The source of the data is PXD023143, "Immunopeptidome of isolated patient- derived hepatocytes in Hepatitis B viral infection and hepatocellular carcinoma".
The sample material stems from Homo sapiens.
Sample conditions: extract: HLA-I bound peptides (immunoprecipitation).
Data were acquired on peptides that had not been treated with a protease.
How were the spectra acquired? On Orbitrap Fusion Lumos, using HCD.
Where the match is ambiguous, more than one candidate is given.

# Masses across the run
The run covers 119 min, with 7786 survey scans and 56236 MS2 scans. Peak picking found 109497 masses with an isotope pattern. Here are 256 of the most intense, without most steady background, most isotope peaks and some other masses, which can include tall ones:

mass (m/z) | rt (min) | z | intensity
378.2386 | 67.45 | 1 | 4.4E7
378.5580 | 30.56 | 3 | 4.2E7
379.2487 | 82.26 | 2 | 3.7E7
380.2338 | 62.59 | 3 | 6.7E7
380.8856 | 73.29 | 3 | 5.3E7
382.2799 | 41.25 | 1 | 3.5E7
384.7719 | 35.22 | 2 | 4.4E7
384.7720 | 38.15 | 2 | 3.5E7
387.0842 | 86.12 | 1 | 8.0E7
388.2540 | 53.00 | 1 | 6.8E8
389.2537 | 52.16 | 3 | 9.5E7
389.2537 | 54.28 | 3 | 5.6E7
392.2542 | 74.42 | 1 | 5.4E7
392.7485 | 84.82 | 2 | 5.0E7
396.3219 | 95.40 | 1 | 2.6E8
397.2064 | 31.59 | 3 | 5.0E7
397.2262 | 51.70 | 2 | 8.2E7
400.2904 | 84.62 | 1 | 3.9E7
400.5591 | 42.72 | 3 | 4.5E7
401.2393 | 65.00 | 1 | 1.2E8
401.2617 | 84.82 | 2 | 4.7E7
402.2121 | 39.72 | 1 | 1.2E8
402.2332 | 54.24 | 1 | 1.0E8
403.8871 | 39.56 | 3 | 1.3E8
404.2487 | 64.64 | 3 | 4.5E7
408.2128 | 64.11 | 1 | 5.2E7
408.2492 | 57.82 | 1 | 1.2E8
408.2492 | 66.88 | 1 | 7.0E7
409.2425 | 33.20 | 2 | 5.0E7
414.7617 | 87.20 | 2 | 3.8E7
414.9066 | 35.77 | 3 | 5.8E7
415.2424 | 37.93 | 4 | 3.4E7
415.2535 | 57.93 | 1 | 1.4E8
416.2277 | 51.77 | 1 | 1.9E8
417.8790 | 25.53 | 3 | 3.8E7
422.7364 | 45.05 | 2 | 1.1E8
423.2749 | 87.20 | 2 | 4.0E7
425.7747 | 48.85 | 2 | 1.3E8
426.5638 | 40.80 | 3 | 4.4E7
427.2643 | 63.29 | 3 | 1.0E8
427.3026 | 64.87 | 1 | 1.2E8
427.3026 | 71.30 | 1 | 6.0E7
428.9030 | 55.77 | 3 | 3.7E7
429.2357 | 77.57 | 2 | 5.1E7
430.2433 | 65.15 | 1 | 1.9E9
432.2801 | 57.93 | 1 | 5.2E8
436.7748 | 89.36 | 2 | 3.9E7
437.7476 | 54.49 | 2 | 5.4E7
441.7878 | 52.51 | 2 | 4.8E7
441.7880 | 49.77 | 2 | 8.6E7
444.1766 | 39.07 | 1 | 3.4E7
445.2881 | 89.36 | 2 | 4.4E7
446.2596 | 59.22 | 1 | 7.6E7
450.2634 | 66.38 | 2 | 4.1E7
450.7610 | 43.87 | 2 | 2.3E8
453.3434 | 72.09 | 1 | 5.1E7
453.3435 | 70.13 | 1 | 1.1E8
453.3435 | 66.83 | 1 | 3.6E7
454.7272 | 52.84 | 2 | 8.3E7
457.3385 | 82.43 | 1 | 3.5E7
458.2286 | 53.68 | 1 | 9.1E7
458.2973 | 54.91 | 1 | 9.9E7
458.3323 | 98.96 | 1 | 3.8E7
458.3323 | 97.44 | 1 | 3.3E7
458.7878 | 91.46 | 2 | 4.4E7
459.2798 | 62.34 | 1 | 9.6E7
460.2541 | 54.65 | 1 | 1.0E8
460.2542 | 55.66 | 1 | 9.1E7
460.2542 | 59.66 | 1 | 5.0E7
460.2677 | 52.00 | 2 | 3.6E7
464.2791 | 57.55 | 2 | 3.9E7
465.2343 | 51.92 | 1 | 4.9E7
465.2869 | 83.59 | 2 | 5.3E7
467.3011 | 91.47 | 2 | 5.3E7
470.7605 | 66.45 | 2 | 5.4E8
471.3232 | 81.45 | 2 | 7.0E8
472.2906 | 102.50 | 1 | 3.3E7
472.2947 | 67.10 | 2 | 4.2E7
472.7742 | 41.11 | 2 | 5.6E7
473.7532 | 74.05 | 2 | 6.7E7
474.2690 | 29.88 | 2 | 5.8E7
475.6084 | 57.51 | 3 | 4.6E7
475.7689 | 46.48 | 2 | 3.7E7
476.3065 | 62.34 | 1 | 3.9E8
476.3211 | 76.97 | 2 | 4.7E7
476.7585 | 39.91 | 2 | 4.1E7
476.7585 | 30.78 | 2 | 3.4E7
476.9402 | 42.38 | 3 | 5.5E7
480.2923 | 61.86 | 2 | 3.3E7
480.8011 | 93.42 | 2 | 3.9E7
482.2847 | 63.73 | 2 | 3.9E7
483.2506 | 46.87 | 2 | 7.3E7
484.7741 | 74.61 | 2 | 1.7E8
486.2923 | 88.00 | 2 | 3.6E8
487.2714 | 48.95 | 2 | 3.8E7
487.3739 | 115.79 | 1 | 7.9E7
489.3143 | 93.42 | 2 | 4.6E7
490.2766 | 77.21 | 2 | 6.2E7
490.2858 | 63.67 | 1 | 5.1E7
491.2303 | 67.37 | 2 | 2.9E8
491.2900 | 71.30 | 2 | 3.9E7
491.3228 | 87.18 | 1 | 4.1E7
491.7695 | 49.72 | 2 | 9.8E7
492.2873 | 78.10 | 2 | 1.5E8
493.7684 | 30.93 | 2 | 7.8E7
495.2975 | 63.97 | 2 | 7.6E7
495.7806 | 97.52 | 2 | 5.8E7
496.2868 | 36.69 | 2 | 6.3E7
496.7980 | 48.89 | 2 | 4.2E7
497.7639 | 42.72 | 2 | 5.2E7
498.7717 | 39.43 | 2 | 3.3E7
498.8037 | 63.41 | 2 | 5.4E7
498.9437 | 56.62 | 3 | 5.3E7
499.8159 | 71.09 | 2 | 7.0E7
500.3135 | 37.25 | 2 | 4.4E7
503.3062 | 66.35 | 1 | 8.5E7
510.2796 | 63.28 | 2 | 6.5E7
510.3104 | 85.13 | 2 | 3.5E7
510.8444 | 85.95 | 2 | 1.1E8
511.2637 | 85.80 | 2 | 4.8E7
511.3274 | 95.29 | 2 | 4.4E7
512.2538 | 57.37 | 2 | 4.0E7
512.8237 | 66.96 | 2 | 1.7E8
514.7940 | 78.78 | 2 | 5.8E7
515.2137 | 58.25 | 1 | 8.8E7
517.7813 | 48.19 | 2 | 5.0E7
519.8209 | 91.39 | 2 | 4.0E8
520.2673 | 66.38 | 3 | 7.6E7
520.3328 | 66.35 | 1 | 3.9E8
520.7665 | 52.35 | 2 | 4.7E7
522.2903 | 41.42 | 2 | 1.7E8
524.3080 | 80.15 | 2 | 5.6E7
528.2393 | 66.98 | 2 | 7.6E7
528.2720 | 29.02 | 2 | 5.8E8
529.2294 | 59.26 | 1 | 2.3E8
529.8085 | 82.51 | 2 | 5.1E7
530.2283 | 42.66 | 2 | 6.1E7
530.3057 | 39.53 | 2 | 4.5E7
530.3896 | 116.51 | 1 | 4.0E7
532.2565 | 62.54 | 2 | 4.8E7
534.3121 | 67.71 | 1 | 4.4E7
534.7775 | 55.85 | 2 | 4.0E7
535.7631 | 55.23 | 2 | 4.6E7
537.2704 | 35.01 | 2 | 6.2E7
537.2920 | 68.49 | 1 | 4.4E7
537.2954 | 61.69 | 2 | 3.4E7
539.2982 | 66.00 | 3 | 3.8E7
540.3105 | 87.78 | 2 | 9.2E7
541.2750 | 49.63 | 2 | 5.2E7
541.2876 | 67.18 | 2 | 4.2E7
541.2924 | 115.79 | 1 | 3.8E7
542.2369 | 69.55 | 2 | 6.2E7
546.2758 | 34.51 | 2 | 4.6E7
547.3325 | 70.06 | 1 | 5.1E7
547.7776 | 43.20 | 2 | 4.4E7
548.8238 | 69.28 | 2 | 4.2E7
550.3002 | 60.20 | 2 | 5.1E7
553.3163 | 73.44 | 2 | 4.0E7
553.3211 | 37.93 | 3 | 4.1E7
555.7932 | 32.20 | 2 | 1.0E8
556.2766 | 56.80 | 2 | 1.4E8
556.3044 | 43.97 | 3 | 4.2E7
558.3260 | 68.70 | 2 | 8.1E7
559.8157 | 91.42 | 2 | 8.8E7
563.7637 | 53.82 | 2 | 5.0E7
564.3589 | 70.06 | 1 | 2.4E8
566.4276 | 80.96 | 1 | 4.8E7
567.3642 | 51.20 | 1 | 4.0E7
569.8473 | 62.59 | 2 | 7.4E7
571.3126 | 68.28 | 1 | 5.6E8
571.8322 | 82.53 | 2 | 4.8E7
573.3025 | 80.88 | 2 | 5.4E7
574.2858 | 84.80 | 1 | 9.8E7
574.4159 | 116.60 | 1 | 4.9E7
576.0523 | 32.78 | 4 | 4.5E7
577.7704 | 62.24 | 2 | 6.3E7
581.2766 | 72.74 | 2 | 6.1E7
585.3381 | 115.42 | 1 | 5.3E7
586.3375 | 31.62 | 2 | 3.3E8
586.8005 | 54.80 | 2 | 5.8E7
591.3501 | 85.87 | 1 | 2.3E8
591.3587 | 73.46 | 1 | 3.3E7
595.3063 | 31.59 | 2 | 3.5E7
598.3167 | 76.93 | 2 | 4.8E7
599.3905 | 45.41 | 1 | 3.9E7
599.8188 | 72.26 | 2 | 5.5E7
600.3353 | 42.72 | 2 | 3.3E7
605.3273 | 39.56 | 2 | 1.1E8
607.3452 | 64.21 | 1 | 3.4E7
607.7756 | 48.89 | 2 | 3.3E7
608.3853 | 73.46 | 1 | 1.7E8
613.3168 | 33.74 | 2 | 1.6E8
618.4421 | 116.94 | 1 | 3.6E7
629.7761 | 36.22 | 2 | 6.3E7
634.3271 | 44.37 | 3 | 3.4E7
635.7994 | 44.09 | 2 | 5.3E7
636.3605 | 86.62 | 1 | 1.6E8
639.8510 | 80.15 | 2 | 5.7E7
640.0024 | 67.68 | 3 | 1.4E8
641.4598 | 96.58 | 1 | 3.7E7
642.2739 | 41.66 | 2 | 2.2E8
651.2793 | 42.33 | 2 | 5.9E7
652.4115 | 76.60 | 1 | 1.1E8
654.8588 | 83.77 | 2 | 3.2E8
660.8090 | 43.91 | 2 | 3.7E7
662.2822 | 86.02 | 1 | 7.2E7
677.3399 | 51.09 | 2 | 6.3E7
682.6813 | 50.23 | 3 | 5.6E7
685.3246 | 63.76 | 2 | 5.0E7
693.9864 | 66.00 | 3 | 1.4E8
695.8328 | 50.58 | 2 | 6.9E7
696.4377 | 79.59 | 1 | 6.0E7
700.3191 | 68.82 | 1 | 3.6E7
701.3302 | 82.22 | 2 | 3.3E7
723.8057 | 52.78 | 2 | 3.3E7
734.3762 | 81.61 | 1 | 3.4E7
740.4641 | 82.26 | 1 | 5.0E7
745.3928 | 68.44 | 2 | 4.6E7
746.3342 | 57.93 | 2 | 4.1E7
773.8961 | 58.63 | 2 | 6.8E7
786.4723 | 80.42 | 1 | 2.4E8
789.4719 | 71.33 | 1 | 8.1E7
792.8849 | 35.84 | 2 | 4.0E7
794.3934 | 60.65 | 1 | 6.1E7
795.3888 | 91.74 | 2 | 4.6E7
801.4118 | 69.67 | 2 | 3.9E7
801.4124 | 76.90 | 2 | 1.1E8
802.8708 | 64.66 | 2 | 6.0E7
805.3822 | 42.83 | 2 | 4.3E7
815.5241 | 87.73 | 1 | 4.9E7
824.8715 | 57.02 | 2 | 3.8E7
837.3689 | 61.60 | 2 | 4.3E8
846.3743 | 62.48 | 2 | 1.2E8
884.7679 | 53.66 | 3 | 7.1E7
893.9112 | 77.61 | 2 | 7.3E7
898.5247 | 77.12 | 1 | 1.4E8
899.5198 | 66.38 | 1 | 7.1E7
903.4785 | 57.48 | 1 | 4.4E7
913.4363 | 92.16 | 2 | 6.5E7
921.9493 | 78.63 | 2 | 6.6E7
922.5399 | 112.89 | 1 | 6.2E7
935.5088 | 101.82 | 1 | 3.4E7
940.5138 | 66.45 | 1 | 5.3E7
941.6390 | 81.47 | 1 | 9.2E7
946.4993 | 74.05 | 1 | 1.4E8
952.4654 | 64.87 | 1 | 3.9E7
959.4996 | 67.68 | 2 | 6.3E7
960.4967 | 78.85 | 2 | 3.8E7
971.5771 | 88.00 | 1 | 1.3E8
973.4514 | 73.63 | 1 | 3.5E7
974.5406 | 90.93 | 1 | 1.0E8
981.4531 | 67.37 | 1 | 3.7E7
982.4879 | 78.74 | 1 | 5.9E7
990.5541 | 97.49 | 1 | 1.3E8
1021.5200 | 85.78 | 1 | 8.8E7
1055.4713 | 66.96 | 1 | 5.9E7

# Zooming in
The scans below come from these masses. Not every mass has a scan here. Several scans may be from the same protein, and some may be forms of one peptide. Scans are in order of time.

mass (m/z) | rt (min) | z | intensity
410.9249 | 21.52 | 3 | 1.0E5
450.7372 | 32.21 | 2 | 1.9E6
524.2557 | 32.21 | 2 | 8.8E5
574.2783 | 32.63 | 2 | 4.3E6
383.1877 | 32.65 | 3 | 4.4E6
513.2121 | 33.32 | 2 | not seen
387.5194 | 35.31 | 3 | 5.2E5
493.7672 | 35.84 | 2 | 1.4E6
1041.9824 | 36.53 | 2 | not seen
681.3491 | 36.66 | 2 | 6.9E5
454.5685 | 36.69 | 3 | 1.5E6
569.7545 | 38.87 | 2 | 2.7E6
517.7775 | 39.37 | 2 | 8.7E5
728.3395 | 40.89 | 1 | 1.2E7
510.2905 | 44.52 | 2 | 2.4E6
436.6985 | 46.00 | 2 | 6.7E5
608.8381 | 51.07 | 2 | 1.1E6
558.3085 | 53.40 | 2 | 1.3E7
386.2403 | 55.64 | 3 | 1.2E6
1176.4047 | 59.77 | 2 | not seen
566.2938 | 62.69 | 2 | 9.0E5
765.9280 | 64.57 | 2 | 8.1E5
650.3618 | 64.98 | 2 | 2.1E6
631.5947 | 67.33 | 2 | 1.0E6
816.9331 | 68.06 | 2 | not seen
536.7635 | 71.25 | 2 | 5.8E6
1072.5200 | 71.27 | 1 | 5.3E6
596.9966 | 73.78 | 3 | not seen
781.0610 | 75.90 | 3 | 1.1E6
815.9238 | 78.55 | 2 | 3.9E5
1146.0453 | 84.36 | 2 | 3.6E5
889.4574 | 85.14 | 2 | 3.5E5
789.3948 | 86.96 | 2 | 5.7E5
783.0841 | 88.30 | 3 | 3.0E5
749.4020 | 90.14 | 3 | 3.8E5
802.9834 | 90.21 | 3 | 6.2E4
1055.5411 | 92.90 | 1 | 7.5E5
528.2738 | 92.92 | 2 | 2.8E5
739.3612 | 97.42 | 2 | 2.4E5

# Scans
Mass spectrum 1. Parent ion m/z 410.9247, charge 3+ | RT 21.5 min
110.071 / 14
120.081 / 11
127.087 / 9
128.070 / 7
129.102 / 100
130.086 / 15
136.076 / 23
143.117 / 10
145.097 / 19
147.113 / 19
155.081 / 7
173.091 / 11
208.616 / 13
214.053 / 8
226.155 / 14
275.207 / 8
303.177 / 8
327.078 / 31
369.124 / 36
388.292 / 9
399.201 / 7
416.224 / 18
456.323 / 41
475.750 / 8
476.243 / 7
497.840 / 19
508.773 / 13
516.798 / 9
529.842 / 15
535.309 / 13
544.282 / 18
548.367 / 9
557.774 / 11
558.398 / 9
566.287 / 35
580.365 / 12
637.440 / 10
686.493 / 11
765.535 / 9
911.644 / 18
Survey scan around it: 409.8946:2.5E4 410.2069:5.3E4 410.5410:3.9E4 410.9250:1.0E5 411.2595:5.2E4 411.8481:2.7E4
Matched peaks: 129.102 = y1-H2O, 130.086 = y1-NH3, 145.097 = a2, 147.113 = y1, 155.081 = b2-H2O, 173.091 = b2, 275.207 = y2, 388.292 = y3, 456.323 = y8++, 497.840 = y9-CH4SO++, 529.842 = y9++, 548.367 = y10-CH4SO++, 558.398 = y5, 580.365 = y10++, 637.440 = int PKKGIL, 686.493 = y6, 911.644 = y8
ID: ATM(+15.99)PKKGILKK, very strong
Protein: NUAK family SNF1-like kinase 1 (NUAK1, O60285)

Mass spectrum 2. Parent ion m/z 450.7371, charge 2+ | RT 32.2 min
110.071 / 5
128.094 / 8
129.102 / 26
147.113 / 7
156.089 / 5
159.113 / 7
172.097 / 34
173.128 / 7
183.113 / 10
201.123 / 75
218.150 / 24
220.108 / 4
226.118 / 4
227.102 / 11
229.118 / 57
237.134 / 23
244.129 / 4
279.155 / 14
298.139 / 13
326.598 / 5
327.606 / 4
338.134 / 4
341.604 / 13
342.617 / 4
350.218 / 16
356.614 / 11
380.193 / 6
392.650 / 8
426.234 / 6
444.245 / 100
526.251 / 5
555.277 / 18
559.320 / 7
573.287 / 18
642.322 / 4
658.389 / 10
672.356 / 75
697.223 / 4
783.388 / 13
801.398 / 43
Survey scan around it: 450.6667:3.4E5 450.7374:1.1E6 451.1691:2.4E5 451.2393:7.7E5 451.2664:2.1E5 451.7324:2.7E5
Matched peaks: 129.102 = y1-H2O, 147.113 = y1, 201.123 = a2, 218.150 = y2, 227.102 = int EP, 229.118 = b2, 298.139 = int PEA, 426.234 = y4-H2O, 444.245 = y4, 555.277 = y5-H2O, 573.287 = y5, 672.356 = y6, 783.388 = y7-H2O, 801.398 = y7
ID: VEVEPEAK, very strong
Protein: Sorting and assembly machinery component 50 homolog (SAMM50, Q9Y512)

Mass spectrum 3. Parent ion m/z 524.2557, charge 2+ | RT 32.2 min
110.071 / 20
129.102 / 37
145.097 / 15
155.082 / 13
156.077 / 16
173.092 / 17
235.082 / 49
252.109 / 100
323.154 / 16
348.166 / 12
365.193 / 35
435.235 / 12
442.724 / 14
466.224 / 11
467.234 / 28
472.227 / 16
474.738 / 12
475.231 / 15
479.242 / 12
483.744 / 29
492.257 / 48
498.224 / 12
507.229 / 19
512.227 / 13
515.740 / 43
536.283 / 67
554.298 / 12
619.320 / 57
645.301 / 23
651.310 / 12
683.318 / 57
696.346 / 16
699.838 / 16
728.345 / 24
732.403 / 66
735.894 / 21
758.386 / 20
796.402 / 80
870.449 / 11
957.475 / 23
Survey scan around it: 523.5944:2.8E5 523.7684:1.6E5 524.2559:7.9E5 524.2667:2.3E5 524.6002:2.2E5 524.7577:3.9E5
Matched peaks: 110.071 = Imm-H, 235.082 = b2-NH3, 252.109 = b2, 348.166 = b3-NH3, 365.193 = b3, 435.235 = y7-CH4SO++, 467.234 = y7++, 492.257 = prec-CH4SO++, 512.227 = b4, 515.740 = prec-NH3++, 536.283 = y4, 619.320 = y5-CH4SO, 683.318 = y5, 732.403 = y6-CH4SO, 796.402 = y6
ID: NHLM(+15.99)PTRY, very strong
Protein: Large ribosomal subunit protein eL27 (RPL27, P61353)

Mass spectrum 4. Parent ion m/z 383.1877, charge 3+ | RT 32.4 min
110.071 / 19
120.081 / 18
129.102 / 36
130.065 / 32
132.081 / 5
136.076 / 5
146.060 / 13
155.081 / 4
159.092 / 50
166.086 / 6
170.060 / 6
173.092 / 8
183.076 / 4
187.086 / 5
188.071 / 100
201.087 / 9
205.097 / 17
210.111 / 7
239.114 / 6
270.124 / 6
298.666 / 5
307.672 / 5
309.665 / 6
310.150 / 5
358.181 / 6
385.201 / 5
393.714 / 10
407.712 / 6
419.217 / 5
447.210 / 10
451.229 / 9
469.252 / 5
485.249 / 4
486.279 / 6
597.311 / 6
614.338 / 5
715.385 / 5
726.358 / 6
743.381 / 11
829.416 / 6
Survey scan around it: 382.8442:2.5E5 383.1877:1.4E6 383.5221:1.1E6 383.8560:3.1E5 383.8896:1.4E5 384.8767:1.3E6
Matched peaks: 159.092 = Imm-W, 187.086 = y1-H2O, 205.097 = y1, 298.666 = b5-H2O++, 307.672 = b5++, 358.181 = b3, 407.712 = b7++, 469.252 = b4-NH3, 486.279 = b4, 597.311 = b5-NH3, 614.338 = b5, 715.385 = a6, 726.358 = b6-NH3, 743.381 = b6
ID: NSRKQEAEW, very strong
Protein: Clathrin light chain A (CLTA, P09496)

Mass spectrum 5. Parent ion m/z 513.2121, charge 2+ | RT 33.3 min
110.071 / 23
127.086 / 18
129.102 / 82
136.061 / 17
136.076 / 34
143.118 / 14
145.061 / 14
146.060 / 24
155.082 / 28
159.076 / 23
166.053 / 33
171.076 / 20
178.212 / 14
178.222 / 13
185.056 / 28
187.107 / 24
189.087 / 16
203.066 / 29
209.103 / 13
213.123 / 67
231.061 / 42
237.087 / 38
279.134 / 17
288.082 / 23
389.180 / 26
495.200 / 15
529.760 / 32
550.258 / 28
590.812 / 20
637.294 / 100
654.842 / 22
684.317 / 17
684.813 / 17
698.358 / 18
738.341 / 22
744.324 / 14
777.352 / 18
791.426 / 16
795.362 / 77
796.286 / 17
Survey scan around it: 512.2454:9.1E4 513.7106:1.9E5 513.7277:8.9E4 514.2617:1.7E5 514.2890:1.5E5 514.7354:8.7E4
Matched peaks: 136.076 = Imm-Y, 203.066 = a2, 231.061 = b2, 279.134 = y2, 288.082 = b3, 389.180 = y7-H2O++, 550.258 = y4, 637.294 = y5, 738.341 = y6, 777.352 = y7-H2O, 795.362 = y7
ID: DDGTSDRPY, very strong
Protein: Large ribosomal subunit protein eL27 (RPL27, P61353)

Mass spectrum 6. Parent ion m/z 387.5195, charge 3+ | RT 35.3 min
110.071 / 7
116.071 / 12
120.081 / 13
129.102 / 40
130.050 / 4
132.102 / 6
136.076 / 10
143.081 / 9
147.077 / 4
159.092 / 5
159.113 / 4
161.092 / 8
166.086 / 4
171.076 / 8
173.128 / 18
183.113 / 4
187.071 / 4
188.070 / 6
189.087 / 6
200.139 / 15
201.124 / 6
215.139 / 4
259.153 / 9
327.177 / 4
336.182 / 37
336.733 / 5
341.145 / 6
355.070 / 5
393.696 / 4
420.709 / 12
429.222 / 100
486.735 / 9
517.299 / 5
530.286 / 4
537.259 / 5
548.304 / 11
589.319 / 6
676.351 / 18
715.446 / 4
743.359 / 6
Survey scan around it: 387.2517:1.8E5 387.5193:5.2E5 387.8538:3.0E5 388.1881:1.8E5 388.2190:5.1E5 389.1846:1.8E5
Matched peaks: 159.092 = Imm-W, 161.092 = a2, 171.076 = b2-H2O, 189.087 = b2, 259.153 = y3++, 341.145 = int DPQ, 420.709 = y6-NH3++, 429.222 = y6++, 486.735 = y7++, 517.299 = y3, 537.259 = y8++, 743.359 = y5-NH3
ID: STDPQDRRW, very strong
Protein: Tensin-2 (TNS2, Q63HR2)

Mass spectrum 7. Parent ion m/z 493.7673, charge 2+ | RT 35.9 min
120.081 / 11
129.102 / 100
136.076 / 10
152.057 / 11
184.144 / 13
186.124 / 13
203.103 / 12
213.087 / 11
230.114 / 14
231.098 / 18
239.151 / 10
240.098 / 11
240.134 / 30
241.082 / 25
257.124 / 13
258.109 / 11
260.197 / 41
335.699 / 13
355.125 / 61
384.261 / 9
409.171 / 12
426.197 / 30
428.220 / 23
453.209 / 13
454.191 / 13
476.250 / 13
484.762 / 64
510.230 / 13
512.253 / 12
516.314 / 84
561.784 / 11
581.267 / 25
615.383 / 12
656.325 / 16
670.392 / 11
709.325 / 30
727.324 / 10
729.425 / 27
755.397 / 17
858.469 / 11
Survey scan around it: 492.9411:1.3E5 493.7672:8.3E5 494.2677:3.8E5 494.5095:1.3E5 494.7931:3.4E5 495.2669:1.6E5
Matched peaks: 230.114 = a2, 240.098 = b2-H2O, 241.082 = b2-NH3, 257.124 = int GAQ, 258.109 = b2, 260.197 = y2, 355.125 = b3-NH3, 428.220 = b8++, 453.209 = b4-H2O, 454.191 = b4-NH3, 484.762 = prec-H2O++, 510.230 = b5-H2O, 516.314 = y5, 581.267 = b6-H2O, 615.383 = y6, 709.325 = b7-H2O, 729.425 = y7, 858.469 = y8
ID: QENVGAQKI, very strong
Protein: Band 4.1-like protein 2 (EPB41L2, O43491)

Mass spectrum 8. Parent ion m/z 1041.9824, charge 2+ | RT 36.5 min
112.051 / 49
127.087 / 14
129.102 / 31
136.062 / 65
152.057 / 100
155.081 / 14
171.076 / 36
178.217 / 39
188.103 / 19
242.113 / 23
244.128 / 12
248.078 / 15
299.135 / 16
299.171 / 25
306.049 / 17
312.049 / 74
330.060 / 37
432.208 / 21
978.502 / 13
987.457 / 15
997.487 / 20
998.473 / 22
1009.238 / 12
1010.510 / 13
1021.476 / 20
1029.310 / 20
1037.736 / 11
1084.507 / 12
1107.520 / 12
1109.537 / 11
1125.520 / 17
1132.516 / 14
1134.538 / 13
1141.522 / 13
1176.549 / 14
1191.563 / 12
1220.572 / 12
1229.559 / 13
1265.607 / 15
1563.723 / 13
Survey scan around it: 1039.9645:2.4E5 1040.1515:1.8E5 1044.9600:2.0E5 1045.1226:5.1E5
Matched peaks: -
ID: unassigned

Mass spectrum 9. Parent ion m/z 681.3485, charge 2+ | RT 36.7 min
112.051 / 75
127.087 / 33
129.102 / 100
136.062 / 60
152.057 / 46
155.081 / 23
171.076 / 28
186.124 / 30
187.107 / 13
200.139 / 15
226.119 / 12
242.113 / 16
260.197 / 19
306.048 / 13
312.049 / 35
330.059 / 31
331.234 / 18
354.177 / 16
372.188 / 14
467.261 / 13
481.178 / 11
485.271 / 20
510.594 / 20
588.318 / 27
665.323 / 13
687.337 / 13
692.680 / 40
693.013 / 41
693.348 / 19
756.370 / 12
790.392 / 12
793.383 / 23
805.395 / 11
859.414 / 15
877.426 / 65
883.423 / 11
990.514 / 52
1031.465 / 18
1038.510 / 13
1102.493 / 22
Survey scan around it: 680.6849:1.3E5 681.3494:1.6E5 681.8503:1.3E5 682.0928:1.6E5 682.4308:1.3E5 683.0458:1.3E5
Matched peaks: 260.197 = y2, 331.234 = y3, 354.177 = b4-H2O, 372.188 = b4, 467.261 = b5-H2O, 485.271 = b5, 588.318 = y11++, 790.392 = y7, 859.414 = y8-H2O, 877.426 = y8, 990.514 = y9, 1031.465 = b10, 1102.493 = b11
ID: ADGKISEQSDAKL, very strong
Protein: ATP synthase F(1) complex subunit alpha, mitochondrial (ATP5F1A, P25705)

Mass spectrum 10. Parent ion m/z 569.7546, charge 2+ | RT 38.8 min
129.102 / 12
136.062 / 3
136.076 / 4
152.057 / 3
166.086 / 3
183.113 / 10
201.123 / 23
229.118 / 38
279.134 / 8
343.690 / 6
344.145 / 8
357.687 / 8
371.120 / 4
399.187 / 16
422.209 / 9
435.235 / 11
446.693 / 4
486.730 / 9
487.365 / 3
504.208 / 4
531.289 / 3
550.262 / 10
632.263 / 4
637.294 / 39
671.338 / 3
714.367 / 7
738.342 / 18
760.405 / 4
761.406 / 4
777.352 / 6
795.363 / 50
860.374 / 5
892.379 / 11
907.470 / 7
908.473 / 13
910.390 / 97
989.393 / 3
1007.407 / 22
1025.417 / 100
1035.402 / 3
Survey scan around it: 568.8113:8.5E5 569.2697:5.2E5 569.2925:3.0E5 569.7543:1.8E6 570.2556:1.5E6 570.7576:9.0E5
Compared with scan 5, this peptide measures about 113.09 Da heavier. The peaks in common include that scan's y2, y4, y5, y6 and y7. Shifted by that mass: scan 5's b2 to 344.145 (b3 here).
Matched peaks: 136.076 = Imm-Y, 201.123 = a2, 229.118 = b2, 279.134 = y2, 344.145 = b3, 435.235 = y3, 446.693 = y8-H2O++, 504.208 = y9-H2O++, 550.262 = y4, 637.294 = y5, 738.342 = y6, 777.352 = y7-H2O, 795.363 = y7, 860.374 = b8, 892.379 = y8-H2O, 910.390 = y8, 1007.407 = y9-H2O, 1025.417 = y9
ID: IDDGTSDRPY, very strong
Protein: Large ribosomal subunit protein eL27 (RPL27, P61353)

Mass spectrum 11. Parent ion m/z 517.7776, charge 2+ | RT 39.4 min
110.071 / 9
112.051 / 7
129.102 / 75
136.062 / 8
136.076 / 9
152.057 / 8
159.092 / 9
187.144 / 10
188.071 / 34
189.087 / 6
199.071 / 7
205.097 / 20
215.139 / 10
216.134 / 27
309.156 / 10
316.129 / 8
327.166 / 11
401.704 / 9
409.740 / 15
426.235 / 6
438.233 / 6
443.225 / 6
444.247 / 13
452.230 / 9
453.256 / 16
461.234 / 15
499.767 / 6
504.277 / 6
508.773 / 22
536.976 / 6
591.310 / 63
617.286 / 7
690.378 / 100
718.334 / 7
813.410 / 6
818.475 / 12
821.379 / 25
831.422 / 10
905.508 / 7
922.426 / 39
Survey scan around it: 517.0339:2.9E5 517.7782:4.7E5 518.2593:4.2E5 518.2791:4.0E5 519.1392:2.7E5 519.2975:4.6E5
Matched peaks: 189.087 = a2, 199.071 = b2-H2O, 215.139 = y2-H2O, 216.134 = int SK, 327.166 = b3-H2O, 401.704 = b7++, 409.740 = y7++, 426.235 = b4-H2O, 443.225 = b8-H2O++, 444.247 = b4, 452.230 = b8++, 453.256 = y8++, 504.277 = y4, 508.773 = prec-H2O++, 591.310 = y5, 690.378 = y6, 818.475 = y7, 905.508 = y8
ID: (+42.01)-SSKVSRDTL, very strong
Protein: Large ribosomal subunit protein uL1 (RPL10A, P62906)

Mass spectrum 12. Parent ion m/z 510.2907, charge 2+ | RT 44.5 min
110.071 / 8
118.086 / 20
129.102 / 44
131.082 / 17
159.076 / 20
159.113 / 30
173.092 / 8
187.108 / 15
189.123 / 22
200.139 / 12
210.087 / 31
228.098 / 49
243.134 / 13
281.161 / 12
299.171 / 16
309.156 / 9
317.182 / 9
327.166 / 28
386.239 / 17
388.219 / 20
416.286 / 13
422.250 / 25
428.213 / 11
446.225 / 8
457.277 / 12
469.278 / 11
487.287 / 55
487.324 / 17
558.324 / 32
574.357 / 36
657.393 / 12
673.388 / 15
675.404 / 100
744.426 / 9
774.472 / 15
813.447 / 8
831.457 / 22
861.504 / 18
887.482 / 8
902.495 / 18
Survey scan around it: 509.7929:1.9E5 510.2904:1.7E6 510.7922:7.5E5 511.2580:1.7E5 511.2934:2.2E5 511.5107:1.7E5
Matched peaks: 118.086 = y1, 131.082 = a2, 159.076 = b2, 159.113 = int SV-CO, 187.108 = int SV, 189.123 = y2, 200.139 = int AK, 228.098 = b3-H2O, 327.166 = b4-H2O, 386.239 = int SAKV, 388.219 = int TSAK, 416.286 = y4, 422.250 = y9-H2O++, 428.213 = b5-H2O, 446.225 = b5, 487.324 = y5, 574.357 = y6, 657.393 = y7-H2O, 675.404 = y7, 774.472 = y8, 813.447 = b9-H2O, 831.457 = b9, 861.504 = y9, 902.495 = b10
ID: GTSVTSAKVAV, very strong
Protein: Serine hydrolase BPHL (BPHL, Q86WA6)

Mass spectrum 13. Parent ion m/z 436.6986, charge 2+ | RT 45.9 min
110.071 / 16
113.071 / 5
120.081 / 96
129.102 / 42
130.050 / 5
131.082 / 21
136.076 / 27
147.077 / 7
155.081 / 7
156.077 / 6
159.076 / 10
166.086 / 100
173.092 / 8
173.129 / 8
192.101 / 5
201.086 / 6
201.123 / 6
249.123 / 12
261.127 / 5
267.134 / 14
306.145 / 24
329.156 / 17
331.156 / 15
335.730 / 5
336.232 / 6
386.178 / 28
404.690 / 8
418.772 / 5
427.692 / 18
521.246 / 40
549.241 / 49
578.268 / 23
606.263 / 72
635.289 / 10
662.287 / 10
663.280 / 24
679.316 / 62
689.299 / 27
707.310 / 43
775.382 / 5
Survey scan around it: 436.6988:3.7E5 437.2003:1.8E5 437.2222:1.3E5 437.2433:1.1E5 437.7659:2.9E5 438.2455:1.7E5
Matched peaks: 120.081 = Imm-F, 131.082 = int GT-CO, 136.076 = Imm-Y, 159.076 = int GT, 166.086 = y1, 249.123 = y2-H2O, 267.134 = y2, 306.145 = y3-H2O, 329.156 = b3, 386.178 = b4, 427.692 = prec-H2O++, 521.246 = a5, 549.241 = b5, 578.268 = a6, 606.263 = b6, 679.316 = a7, 689.299 = b7-H2O, 707.310 = b7
ID: RGDGYGTF, strong
Protein: APOBEC1 complementation factor (A1CF, Q9NQ94)

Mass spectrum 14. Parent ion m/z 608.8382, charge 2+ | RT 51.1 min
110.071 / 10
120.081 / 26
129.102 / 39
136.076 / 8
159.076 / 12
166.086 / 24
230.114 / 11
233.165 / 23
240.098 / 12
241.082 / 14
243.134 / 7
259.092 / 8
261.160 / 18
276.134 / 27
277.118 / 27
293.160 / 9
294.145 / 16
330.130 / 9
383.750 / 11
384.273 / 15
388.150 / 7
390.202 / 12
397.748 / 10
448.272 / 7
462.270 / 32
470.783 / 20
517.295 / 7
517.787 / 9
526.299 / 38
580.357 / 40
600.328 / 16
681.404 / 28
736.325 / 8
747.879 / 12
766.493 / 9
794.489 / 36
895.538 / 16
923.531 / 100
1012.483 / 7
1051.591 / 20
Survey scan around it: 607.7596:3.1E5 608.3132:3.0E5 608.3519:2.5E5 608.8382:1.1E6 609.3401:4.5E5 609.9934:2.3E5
Matched peaks: 120.081 = Imm-F, 166.086 = y1, 243.134 = int EL, 276.134 = y2-H2O, 277.118 = y2-NH3, 294.145 = y2, 384.273 = b3, 397.748 = b7++, 462.270 = b8++, 517.295 = b9-H2O++, 517.787 = b9-NH3++, 526.299 = b9++, 600.328 = prec-NH3++, 681.404 = b6, 766.493 = a7, 794.489 = b7, 895.538 = a8, 923.531 = b8, 1051.591 = b9
ID: KVRPAELEQF, very strong
Protein: Band 4.1-like protein 2 (EPB41L2, O43491)

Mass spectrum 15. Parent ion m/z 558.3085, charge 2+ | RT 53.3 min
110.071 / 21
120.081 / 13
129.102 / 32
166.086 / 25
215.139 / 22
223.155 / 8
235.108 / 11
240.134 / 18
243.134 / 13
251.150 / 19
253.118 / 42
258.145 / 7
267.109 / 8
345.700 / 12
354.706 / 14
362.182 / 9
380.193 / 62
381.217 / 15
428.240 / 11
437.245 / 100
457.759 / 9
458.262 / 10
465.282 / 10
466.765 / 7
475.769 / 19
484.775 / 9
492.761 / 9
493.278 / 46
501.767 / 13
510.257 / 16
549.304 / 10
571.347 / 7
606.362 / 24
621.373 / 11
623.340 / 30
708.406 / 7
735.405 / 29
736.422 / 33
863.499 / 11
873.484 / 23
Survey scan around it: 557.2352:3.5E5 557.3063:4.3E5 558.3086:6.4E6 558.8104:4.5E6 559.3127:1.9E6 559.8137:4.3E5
Matched peaks: 110.071 = Imm-H, 120.081 = Imm-F, 166.086 = y1, 215.139 = a2, 223.155 = int IH-CO, 235.108 = y2-H2O, 243.134 = b2, 251.150 = int IH, 253.118 = y2, 362.182 = b3-H2O, 380.193 = b3, 381.217 = y3, 428.240 = y7-H2O++, 437.245 = y7++, 458.262 = int EIKS, 465.282 = a4, 466.765 = b8-H2O++, 475.769 = b8++, 493.278 = b4, 549.304 = prec-H2O++, 623.340 = y5, 735.405 = b6, 736.422 = y6, 863.499 = b7, 873.484 = y7
ID: EIHLEIKSF, moderate; else EILHEIKSF, very weak

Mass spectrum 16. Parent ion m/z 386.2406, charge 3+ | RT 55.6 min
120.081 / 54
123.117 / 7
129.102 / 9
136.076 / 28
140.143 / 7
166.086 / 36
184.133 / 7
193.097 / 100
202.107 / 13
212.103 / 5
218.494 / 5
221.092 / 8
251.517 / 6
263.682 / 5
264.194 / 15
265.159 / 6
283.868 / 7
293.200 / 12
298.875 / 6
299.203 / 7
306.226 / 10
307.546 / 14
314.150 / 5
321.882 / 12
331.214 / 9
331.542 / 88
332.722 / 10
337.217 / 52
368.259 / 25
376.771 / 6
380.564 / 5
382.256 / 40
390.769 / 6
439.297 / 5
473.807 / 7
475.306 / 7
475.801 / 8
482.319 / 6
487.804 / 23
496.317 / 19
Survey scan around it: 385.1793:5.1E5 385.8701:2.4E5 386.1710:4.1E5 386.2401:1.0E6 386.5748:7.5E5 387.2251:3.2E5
Matched peaks: 120.081 = b2-NH3++, 166.086 = y1, 332.722 = b5-NH3++, 380.564 = prec-NH3+++, 382.256 = b6-NH3++, 390.769 = b6++, 439.297 = b7++, 487.804 = b8-NH3++, 496.317 = b8++
ID: RVRRLVPNF, strong
Protein: Protein BEX4 (BEX4, Q9NWD9)

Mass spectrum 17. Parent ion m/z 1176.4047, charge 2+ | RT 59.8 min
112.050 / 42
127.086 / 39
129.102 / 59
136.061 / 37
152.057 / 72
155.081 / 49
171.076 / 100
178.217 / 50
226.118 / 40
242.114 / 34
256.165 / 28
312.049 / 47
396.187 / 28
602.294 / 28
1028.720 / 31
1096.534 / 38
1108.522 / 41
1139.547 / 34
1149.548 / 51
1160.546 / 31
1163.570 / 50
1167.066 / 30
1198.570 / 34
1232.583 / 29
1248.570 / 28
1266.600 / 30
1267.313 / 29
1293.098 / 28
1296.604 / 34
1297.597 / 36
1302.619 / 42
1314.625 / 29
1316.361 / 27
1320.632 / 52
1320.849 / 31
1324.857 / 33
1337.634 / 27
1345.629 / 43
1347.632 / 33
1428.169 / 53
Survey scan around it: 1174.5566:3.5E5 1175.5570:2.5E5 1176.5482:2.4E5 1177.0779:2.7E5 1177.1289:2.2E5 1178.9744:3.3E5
Matched peaks: -
ID: unknown

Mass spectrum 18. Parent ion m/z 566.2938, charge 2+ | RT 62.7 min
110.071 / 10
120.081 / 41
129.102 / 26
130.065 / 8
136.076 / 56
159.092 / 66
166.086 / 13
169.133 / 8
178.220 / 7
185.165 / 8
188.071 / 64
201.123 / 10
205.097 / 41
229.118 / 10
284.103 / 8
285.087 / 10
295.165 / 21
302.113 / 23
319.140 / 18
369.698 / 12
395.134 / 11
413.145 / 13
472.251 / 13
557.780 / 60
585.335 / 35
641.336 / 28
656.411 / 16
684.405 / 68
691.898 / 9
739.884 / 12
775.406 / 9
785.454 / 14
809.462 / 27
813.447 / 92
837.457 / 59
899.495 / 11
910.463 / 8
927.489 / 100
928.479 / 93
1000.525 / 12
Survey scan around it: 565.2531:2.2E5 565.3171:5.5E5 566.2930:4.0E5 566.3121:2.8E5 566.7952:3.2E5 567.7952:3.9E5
Matched peaks: 159.092 = Imm-W, 201.123 = b2, 205.097 = y1, 229.118 = int DI, 302.113 = y2-NH3, 319.140 = y2, 472.251 = b4, 557.780 = prec-NH3++, 585.335 = b5, 656.411 = a6, 684.405 = b6, 785.454 = a7, 813.447 = b7, 899.495 = a8, 910.463 = b8-NH3, 927.489 = b8
ID: VTRDIVENW, very strong
Protein: Bromodomain adjacent to zinc finger domain protein 2B (BAZ2B, Q9UIF8)

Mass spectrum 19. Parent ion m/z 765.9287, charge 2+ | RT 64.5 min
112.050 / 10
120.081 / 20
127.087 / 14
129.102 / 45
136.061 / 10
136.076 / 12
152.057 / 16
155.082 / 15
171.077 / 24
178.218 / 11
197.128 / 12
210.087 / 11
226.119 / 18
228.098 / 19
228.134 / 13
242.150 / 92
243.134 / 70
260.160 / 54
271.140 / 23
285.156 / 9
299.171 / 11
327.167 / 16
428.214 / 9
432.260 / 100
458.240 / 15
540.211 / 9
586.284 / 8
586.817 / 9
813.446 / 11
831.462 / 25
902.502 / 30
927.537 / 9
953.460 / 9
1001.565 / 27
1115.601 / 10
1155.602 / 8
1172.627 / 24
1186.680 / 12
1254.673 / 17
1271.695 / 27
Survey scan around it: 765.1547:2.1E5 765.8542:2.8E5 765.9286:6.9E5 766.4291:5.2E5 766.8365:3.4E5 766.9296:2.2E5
Relative to scan 12, the neutral mass is about 511.28 Da heavier. The peaks in common include that scan's b9 and b10. Shifted by that mass: that scan's y7 to 1186.680 (y12 here).
Matched peaks: 228.098 = b3-H2O, 228.134 = int VQ, 242.150 = y2-H2O, 243.134 = y2-NH3, 260.160 = y2, 271.140 = int VNG, 285.156 = int AVN, 327.167 = b4-H2O, 428.214 = b5-H2O, 586.284 = b7-H2O, 586.817 = b13++, 813.446 = b9-H2O, 831.462 = b9, 902.502 = b10, 1001.565 = b11, 1115.601 = b12, 1155.602 = b13-NH3, 1172.627 = b13, 1186.680 = y12, 1254.673 = b14-NH3, 1271.695 = b14
ID: GTSVTSAKVAVNGVQL, strong
Protein: Serine hydrolase BPHL (BPHL, Q86WA6)

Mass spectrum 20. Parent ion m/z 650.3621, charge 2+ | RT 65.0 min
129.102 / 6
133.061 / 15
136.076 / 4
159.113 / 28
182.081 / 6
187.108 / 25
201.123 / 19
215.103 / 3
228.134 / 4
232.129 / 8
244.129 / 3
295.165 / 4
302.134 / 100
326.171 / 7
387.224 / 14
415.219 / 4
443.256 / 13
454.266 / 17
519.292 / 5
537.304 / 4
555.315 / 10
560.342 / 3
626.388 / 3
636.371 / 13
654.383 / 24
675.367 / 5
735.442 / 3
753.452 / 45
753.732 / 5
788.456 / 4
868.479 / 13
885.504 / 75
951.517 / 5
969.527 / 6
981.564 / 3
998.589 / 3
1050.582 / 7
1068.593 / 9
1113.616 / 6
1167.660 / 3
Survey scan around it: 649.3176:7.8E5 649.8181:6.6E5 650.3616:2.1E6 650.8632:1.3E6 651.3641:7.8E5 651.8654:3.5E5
Matched peaks: 133.061 = y1, 159.113 = a2, 187.108 = b2, 201.123 = int TV, 215.103 = y2-NH3, 232.129 = y2, 244.129 = int DK, 302.134 = b3, 326.171 = int DIP, 387.224 = a4, 415.219 = b4, 443.256 = y8++, 454.266 = int PLDK, 555.315 = int PLDKT, 560.342 = y5, 654.383 = int PLDKTV, 675.367 = y6, 788.456 = y7, 868.479 = b8, 885.504 = y8, 951.517 = b9-H2O, 969.527 = b9, 981.564 = y9-NH3, 998.589 = y9, 1050.582 = b10-H2O, 1068.593 = b10, 1113.616 = y10, 1167.660 = b11
ID: SVDIPLDKTVVN, very strong
Protein: Large ribosomal subunit protein eL27 (RPL27, P61353)

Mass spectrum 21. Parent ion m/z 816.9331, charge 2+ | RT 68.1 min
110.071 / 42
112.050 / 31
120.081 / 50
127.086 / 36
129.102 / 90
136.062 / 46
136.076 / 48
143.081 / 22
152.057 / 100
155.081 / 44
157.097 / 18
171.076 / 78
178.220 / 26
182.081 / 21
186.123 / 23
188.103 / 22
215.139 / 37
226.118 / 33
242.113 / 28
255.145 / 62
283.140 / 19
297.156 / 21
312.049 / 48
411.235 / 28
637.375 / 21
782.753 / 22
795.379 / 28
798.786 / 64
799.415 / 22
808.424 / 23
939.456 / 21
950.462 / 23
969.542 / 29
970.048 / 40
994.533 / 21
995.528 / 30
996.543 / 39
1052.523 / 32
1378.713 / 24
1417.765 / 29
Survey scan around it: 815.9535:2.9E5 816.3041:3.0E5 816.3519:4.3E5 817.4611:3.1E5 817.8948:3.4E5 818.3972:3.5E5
Matched peaks: -
ID: none found

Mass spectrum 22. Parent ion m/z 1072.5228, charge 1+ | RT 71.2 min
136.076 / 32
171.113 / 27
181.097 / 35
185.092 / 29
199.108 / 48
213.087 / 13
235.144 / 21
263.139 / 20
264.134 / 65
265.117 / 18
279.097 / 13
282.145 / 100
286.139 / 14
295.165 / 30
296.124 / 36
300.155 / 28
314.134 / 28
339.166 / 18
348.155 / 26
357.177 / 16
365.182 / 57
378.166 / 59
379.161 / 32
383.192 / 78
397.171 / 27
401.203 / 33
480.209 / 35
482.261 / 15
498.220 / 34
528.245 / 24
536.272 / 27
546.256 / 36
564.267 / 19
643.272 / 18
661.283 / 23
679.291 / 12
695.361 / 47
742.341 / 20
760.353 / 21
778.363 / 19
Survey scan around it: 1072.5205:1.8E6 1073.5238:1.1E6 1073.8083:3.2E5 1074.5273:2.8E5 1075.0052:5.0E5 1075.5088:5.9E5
Matched peaks: 136.076 = Imm-Y, 235.144 = a2, 263.139 = b2, 295.165 = y2, 378.166 = b3, 695.361 = y6, 760.353 = b7-H2O, 778.363 = b7
ID: VYDPTTTYL, strong
Protein: APOBEC1 complementation factor (A1CF, Q9NQ94)

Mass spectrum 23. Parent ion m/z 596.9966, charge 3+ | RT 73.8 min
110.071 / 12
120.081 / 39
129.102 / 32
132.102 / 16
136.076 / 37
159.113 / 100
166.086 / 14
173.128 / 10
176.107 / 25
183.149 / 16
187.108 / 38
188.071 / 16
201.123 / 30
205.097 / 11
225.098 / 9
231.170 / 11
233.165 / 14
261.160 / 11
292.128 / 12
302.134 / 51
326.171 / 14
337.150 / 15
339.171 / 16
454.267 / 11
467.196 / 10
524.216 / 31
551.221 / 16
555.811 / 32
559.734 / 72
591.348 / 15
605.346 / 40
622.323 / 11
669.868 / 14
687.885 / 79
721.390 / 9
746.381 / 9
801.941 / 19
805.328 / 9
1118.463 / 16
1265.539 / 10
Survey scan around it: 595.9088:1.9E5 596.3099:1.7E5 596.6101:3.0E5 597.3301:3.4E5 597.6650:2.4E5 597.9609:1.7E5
Relative to scan 20, the neutral mass is about 489.26 Da heavier. Shared peaks include scan 20's b2 and b3. Moved by the same mass, divided by the ion's charge: that scan's y1 to 622.323 (y5 here), y2 to 721.390 (y6 here), y8++ to 687.885 (y12++ here).
Matched peaks: 120.081 = Imm-F, 159.113 = a2, 166.086 = y1, 187.108 = b2, 302.134 = b3, 326.171 = int DIP, 454.267 = int PLDK, 622.323 = y5, 687.885 = y12++, 721.390 = y6, 801.941 = y14++
ID: SVDIPLDKTVVNKDVF, strong
Protein: Large ribosomal subunit protein eL27 (RPL27, P61353)

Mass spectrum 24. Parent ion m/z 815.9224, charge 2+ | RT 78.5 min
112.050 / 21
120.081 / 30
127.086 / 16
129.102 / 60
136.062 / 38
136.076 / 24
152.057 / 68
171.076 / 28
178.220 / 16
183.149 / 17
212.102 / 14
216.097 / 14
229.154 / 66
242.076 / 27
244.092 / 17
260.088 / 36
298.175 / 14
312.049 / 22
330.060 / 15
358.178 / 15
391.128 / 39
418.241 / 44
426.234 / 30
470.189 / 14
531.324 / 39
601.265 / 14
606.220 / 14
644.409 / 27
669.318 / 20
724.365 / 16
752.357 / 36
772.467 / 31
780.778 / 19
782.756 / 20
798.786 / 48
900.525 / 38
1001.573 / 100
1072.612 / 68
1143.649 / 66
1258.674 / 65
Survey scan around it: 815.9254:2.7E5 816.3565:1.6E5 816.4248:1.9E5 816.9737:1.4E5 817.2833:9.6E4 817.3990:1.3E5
Matched peaks: 242.076 = b3-H2O, 260.088 = b3, 418.241 = y4, 470.189 = b5-H2O, 531.324 = y5, 644.409 = y6, 772.467 = y7, 900.525 = y8, 1001.573 = y9, 1072.612 = y10, 1143.649 = y11, 1258.674 = y12
ID: GSDLDAATQQLLSRGV, very strong
Protein: ATP synthase F(1) complex subunit alpha, mitochondrial (ATP5F1A, P25705)

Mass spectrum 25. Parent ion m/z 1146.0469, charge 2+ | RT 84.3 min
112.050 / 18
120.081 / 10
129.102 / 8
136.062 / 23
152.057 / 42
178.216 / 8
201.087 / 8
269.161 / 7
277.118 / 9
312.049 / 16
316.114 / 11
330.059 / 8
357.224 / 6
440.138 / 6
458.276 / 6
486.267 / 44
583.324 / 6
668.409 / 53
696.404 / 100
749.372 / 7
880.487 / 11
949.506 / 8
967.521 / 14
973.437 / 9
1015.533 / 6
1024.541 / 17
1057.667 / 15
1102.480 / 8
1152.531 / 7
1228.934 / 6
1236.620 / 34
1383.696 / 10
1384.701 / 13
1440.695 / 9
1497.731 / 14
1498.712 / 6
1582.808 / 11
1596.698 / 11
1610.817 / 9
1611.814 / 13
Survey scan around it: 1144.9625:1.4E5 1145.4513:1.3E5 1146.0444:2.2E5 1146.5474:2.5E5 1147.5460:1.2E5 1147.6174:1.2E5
Matched peaks: 120.081 = Imm-F, 201.087 = int EA, 277.118 = y2-H2O, 316.114 = int GEE, 357.224 = b3, 458.276 = a4, 486.267 = b4, 583.324 = b5, 668.409 = a6, 696.404 = b6, 749.372 = b15++, 880.487 = b8, 949.506 = b9-H2O, 967.521 = b9, 1024.541 = b10, 1236.620 = b12, 1383.696 = b13, 1384.701 = b13 13C, 1497.731 = b15, 1610.817 = b16, 1611.814 = b16 13C
ID: RSLEPLPSSGPDFGGLGEEAEF, very strong
Protein: Sorting and assembly machinery component 50 homolog (SAMM50, Q9Y512)

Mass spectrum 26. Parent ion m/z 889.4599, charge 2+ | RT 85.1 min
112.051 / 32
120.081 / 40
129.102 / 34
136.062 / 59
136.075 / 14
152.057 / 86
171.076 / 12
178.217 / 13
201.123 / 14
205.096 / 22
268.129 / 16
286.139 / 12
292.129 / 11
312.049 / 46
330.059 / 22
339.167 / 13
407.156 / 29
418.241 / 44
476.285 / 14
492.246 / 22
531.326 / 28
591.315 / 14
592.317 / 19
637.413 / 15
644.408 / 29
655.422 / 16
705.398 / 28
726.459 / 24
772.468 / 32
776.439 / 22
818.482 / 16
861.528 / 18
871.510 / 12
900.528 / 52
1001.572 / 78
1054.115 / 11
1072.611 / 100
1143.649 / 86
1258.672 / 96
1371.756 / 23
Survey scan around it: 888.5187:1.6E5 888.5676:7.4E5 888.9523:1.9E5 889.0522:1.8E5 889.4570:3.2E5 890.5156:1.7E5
Relative to scan 24, the neutral mass is about 147.07 Da heavier. Shared peaks include that scan's y5, y6, y7, y8, y9, y10, y11 and y12. Moved by the same mass: scan 24's b3 to 407.156 (b4 here).
Matched peaks: 120.081 = Imm-F, 201.123 = int LS, 205.096 = b2, 292.129 = b3, 407.156 = b4, 418.241 = y4, 531.326 = y5, 644.408 = y6, 772.468 = y7, 900.528 = y8, 1001.572 = y9, 1072.611 = y10, 1143.649 = y11, 1258.672 = y12, 1371.756 = y13
ID: FGSDLDAATQQLLSRGV, very strong
Protein: ATP synthase F(1) complex subunit alpha, mitochondrial (ATP5F1A, P25705)

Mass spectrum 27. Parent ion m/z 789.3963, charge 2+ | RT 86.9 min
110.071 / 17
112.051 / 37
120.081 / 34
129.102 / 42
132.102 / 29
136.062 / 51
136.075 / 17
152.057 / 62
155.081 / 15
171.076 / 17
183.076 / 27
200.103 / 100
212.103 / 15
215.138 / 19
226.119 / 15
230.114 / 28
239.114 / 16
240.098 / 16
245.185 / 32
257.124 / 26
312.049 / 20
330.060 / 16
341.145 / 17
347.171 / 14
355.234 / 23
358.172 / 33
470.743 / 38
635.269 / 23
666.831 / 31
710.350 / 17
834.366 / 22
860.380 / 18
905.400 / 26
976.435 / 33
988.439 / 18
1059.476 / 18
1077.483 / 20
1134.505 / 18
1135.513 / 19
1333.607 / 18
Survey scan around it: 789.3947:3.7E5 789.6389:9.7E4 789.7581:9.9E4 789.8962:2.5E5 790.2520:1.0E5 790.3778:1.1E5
Matched peaks: 120.081 = Imm-F, 132.102 = y1, 183.076 = b2-NH3, 200.103 = b2, 245.185 = y2, 347.171 = b3, 355.234 = y3-H2O, 358.172 = int TQQ, 834.366 = b8, 905.400 = b9, 976.435 = b10, 1059.476 = b11-H2O, 1077.483 = b11, 1333.607 = b13
ID: AQFGSDLDAATQQLL, very strong
Protein: ATP synthase F(1) complex subunit alpha, mitochondrial (ATP5F1A, P25705)

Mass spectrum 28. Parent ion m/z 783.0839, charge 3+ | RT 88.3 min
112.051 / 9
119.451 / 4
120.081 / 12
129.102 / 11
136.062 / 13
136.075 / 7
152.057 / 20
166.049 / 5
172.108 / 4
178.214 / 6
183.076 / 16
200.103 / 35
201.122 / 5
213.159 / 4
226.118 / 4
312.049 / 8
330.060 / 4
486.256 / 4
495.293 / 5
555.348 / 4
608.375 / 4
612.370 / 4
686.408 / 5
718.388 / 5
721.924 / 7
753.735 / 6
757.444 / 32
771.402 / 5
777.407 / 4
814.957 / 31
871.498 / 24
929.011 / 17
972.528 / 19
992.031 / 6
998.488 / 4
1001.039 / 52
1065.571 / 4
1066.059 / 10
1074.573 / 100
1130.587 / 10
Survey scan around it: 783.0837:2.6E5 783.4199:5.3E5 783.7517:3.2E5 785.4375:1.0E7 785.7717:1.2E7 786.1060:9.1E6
Matched peaks: 120.081 = Imm-F, 172.108 = a2, 183.076 = b2-NH3, 200.103 = b2, 201.122 = int LS, 686.408 = y12++, 721.924 = y13++, 757.444 = y14++, 777.407 = prec-NH3+++, 814.957 = y15++, 871.498 = y16++, 929.011 = y17++, 972.528 = y18++, 992.031 = y19-H2O++, 1001.039 = y19++, 1065.571 = y20-H2O++, 1066.059 = y20-NH3++, 1074.573 = y20++
ID: AQFGSDLDAATQQLLSRGVRLT, strong
Protein: ATP synthase F(1) complex subunit alpha, mitochondrial (ATP5F1A, P25705)

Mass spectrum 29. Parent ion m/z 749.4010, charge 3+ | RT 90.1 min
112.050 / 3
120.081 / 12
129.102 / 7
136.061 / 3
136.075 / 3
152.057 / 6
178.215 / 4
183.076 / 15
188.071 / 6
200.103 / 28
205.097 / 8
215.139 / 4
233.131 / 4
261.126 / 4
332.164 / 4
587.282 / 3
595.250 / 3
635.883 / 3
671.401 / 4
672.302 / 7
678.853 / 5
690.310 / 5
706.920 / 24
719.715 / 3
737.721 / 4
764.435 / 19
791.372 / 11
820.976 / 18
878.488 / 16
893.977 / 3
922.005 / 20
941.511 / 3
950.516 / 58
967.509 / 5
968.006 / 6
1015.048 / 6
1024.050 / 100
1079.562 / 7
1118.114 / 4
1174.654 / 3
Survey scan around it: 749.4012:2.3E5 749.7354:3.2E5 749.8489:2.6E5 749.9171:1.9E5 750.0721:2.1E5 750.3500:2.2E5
Against scan 28, the neutral mass is about 101.05 Da lighter. The peaks in common include that scan's b2. Moved by the same mass, divided by the ion's charge: scan 28's y12++ to 635.883 (y11++ here), y13++ to 671.401 (y12++ here), y14++ to 706.920 (y13++ here), y15++ to 764.435 (y14++ here), y16++ to 820.976 (y15++ here).
Matched peaks: 120.081 = Imm-F, 183.076 = b2-NH3, 200.103 = b2, 205.097 = int FG, 635.883 = y11++, 671.401 = y12++, 706.920 = y13++, 764.435 = y14++, 820.976 = y15++, 878.488 = y16++, 922.005 = y17++, 941.511 = y18-H2O++, 950.516 = y18++, 1015.048 = y19-H2O++, 1024.050 = y19++, 1079.562 = y20-NH3++
ID: AQFGSDLDAATQQLLSRGVRL, strong
Protein: ATP synthase F(1) complex subunit alpha, mitochondrial (ATP5F1A, P25705)

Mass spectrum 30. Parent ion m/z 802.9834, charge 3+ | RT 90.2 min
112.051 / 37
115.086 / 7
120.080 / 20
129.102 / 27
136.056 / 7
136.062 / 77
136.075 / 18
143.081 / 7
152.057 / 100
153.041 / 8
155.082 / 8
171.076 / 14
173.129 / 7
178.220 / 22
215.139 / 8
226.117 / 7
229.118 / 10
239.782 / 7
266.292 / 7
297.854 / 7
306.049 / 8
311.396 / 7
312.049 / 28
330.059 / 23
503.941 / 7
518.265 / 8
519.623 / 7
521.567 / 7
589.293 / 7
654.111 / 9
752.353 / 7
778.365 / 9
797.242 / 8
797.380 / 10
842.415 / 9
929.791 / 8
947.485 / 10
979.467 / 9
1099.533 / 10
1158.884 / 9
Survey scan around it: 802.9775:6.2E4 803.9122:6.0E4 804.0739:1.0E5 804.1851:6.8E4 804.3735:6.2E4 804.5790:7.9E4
Matched peaks: -
ID: unidentified

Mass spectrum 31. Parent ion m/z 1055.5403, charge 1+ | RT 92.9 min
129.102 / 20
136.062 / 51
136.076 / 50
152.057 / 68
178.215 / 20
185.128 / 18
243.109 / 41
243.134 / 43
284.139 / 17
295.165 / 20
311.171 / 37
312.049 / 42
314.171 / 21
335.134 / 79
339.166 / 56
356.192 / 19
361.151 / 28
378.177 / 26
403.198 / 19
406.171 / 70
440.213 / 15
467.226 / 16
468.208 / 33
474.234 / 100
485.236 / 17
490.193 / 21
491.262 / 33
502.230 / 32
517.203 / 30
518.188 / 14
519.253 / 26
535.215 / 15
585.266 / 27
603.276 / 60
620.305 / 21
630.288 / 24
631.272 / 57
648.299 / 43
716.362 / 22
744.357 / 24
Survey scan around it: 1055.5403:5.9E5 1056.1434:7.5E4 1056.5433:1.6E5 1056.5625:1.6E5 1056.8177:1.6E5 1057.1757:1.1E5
Matched peaks: 136.076 = Imm-Y, 243.109 = int GNA, 295.165 = y2, 314.171 = int ALE, 335.134 = b3, 356.192 = int GNAL, 378.177 = a4, 406.171 = b4, 491.262 = a5, 502.230 = b5-NH3, 519.253 = b5, 620.305 = a6, 630.288 = b6-H2O, 631.272 = b6-NH3, 648.299 = b6, 744.357 = b7-NH3
ID: YGNALEIYL, very strong
Protein: Vacuolar protein sorting-associated protein 41 homolog (VPS41, P49754)

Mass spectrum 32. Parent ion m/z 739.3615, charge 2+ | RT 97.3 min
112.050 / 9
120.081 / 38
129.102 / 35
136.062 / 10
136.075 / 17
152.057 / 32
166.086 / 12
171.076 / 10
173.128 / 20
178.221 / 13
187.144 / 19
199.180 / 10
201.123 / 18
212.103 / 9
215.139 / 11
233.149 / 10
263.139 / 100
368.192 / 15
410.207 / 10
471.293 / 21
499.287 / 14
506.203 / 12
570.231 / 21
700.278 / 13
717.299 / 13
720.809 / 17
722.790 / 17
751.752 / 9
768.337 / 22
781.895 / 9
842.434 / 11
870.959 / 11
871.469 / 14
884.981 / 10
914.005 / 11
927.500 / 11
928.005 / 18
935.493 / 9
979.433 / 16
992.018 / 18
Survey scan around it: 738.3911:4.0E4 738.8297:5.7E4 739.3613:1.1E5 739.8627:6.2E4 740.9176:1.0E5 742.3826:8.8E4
Matched peaks: 120.081 = Imm-F, 166.086 = y1, 173.128 = a2, 201.123 = b2, 263.139 = y2, 368.192 = b5-H2O, 410.207 = y3, 471.293 = a6, 499.287 = b6, 506.203 = int PNM(+15.99)F, 570.231 = int PNPNM(+15.99), 717.299 = int PNPNM(+15.99)F, 768.337 = y6, 979.433 = y8
ID: SLAGGLPNPNM(+15.99)FPF, strong
Protein: Kynurenine/alpha-aminoadipate aminotransferase, mitochondrial (AADAT, Q8N5Z0)

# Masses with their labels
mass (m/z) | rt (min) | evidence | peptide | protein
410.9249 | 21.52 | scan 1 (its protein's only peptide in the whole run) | ATM(+15.99)PKKGILKK | NUAK1 (rests on one peptide)
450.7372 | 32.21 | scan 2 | VEVEPEAK | SAMM50
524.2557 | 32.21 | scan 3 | NHLM(+15.99)PTRY | RPL27
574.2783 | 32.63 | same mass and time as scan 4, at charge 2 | NSRKQEAEW | CLTA
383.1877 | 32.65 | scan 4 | NSRKQEAEW | CLTA
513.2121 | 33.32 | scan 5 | DDGTSDRPY | RPL27
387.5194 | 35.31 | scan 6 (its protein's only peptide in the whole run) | STDPQDRRW | TNS2 (rests on one peptide)
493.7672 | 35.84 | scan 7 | QENVGAQKI | EPB41L2
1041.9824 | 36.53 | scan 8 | unknown | -
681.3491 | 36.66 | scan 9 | ADGKISEQSDAKL | ATP5F1A
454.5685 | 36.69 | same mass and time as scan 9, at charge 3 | ADGKISEQSDAKL | ATP5F1A
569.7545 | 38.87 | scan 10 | IDDGTSDRPY | RPL27
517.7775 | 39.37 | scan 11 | (+42.01)-SSKVSRDTL | RPL10A
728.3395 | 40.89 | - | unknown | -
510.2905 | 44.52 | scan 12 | GTSVTSAKVAV | BPHL
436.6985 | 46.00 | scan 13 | RGDGYGTF | A1CF
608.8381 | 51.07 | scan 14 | KVRPAELEQF | EPB41L2
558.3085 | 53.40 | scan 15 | EIHLEIKSF (uncertain) | -
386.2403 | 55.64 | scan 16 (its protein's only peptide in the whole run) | RVRRLVPNF | BEX4 (rests on one peptide)
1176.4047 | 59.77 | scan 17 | unknown | -
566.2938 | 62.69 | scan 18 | VTRDIVENW | BAZ2B
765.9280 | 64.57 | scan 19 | GTSVTSAKVAVNGVQL | BPHL
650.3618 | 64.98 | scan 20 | SVDIPLDKTVVN | RPL27
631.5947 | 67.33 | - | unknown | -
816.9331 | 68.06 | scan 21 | unknown | -
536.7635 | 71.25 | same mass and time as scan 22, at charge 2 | VYDPTTTYL | A1CF
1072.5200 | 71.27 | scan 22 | VYDPTTTYL | A1CF
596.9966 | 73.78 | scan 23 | SVDIPLDKTVVNKDVF | RPL27
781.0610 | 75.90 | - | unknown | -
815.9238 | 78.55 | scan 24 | GSDLDAATQQLLSRGV | ATP5F1A
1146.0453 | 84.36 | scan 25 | RSLEPLPSSGPDFGGLGEEAEF | SAMM50
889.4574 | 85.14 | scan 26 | FGSDLDAATQQLLSRGV | ATP5F1A
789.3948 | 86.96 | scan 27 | AQFGSDLDAATQQLL | ATP5F1A
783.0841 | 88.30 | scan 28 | AQFGSDLDAATQQLLSRGVRLT | ATP5F1A
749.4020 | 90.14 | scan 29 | AQFGSDLDAATQQLLSRGVRL | ATP5F1A
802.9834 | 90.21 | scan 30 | unknown | -
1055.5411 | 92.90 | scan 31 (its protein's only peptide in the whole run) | YGNALEIYL | VPS41 (rests on one peptide)
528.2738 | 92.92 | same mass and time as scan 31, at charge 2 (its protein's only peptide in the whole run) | YGNALEIYL | VPS41 (rests on one peptide)
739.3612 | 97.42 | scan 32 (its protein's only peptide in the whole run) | SLAGGLPNPNM(+15.99)FPF | AADAT (rests on one peptide)

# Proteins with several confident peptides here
- Scans 2 and 25: 2 peptides of Sorting and assembly machinery component 50 homolog (SAMM50, Q9Y512). These scans cover residues 7-36 of its 469 residues.
- Scans 3, 5, 10, 20 and 23: 5 peptides of Large ribosomal subunit protein eL27 (RPL27, P61353). These scans cover residues 29-38 and 78-101 of its 136 residues.
- Scans 7 and 14: 2 peptides of Band 4.1-like protein 2 (EPB41L2, O43491). These scans cover residues 458-467 and 815-823 of its 1005 residues.
- Scans 9, 24, 26, 27, 28 and 29: 6 peptides of ATP synthase F(1) complex subunit alpha, mitochondrial (ATP5F1A, P25705). These scans cover residues 447-468 and 528-540 of its 553 residues.
- Scans 12 and 19: 2 peptides of Serine hydrolase BPHL (BPHL, Q86WA6). These scans cover residues 36-51 of its 291 residues.
- Scans 13 and 22: 2 peptides of APOBEC1 complementation factor (A1CF, Q9NQ94). These scans cover residues 334-342 and 587-594 of its 594 residues.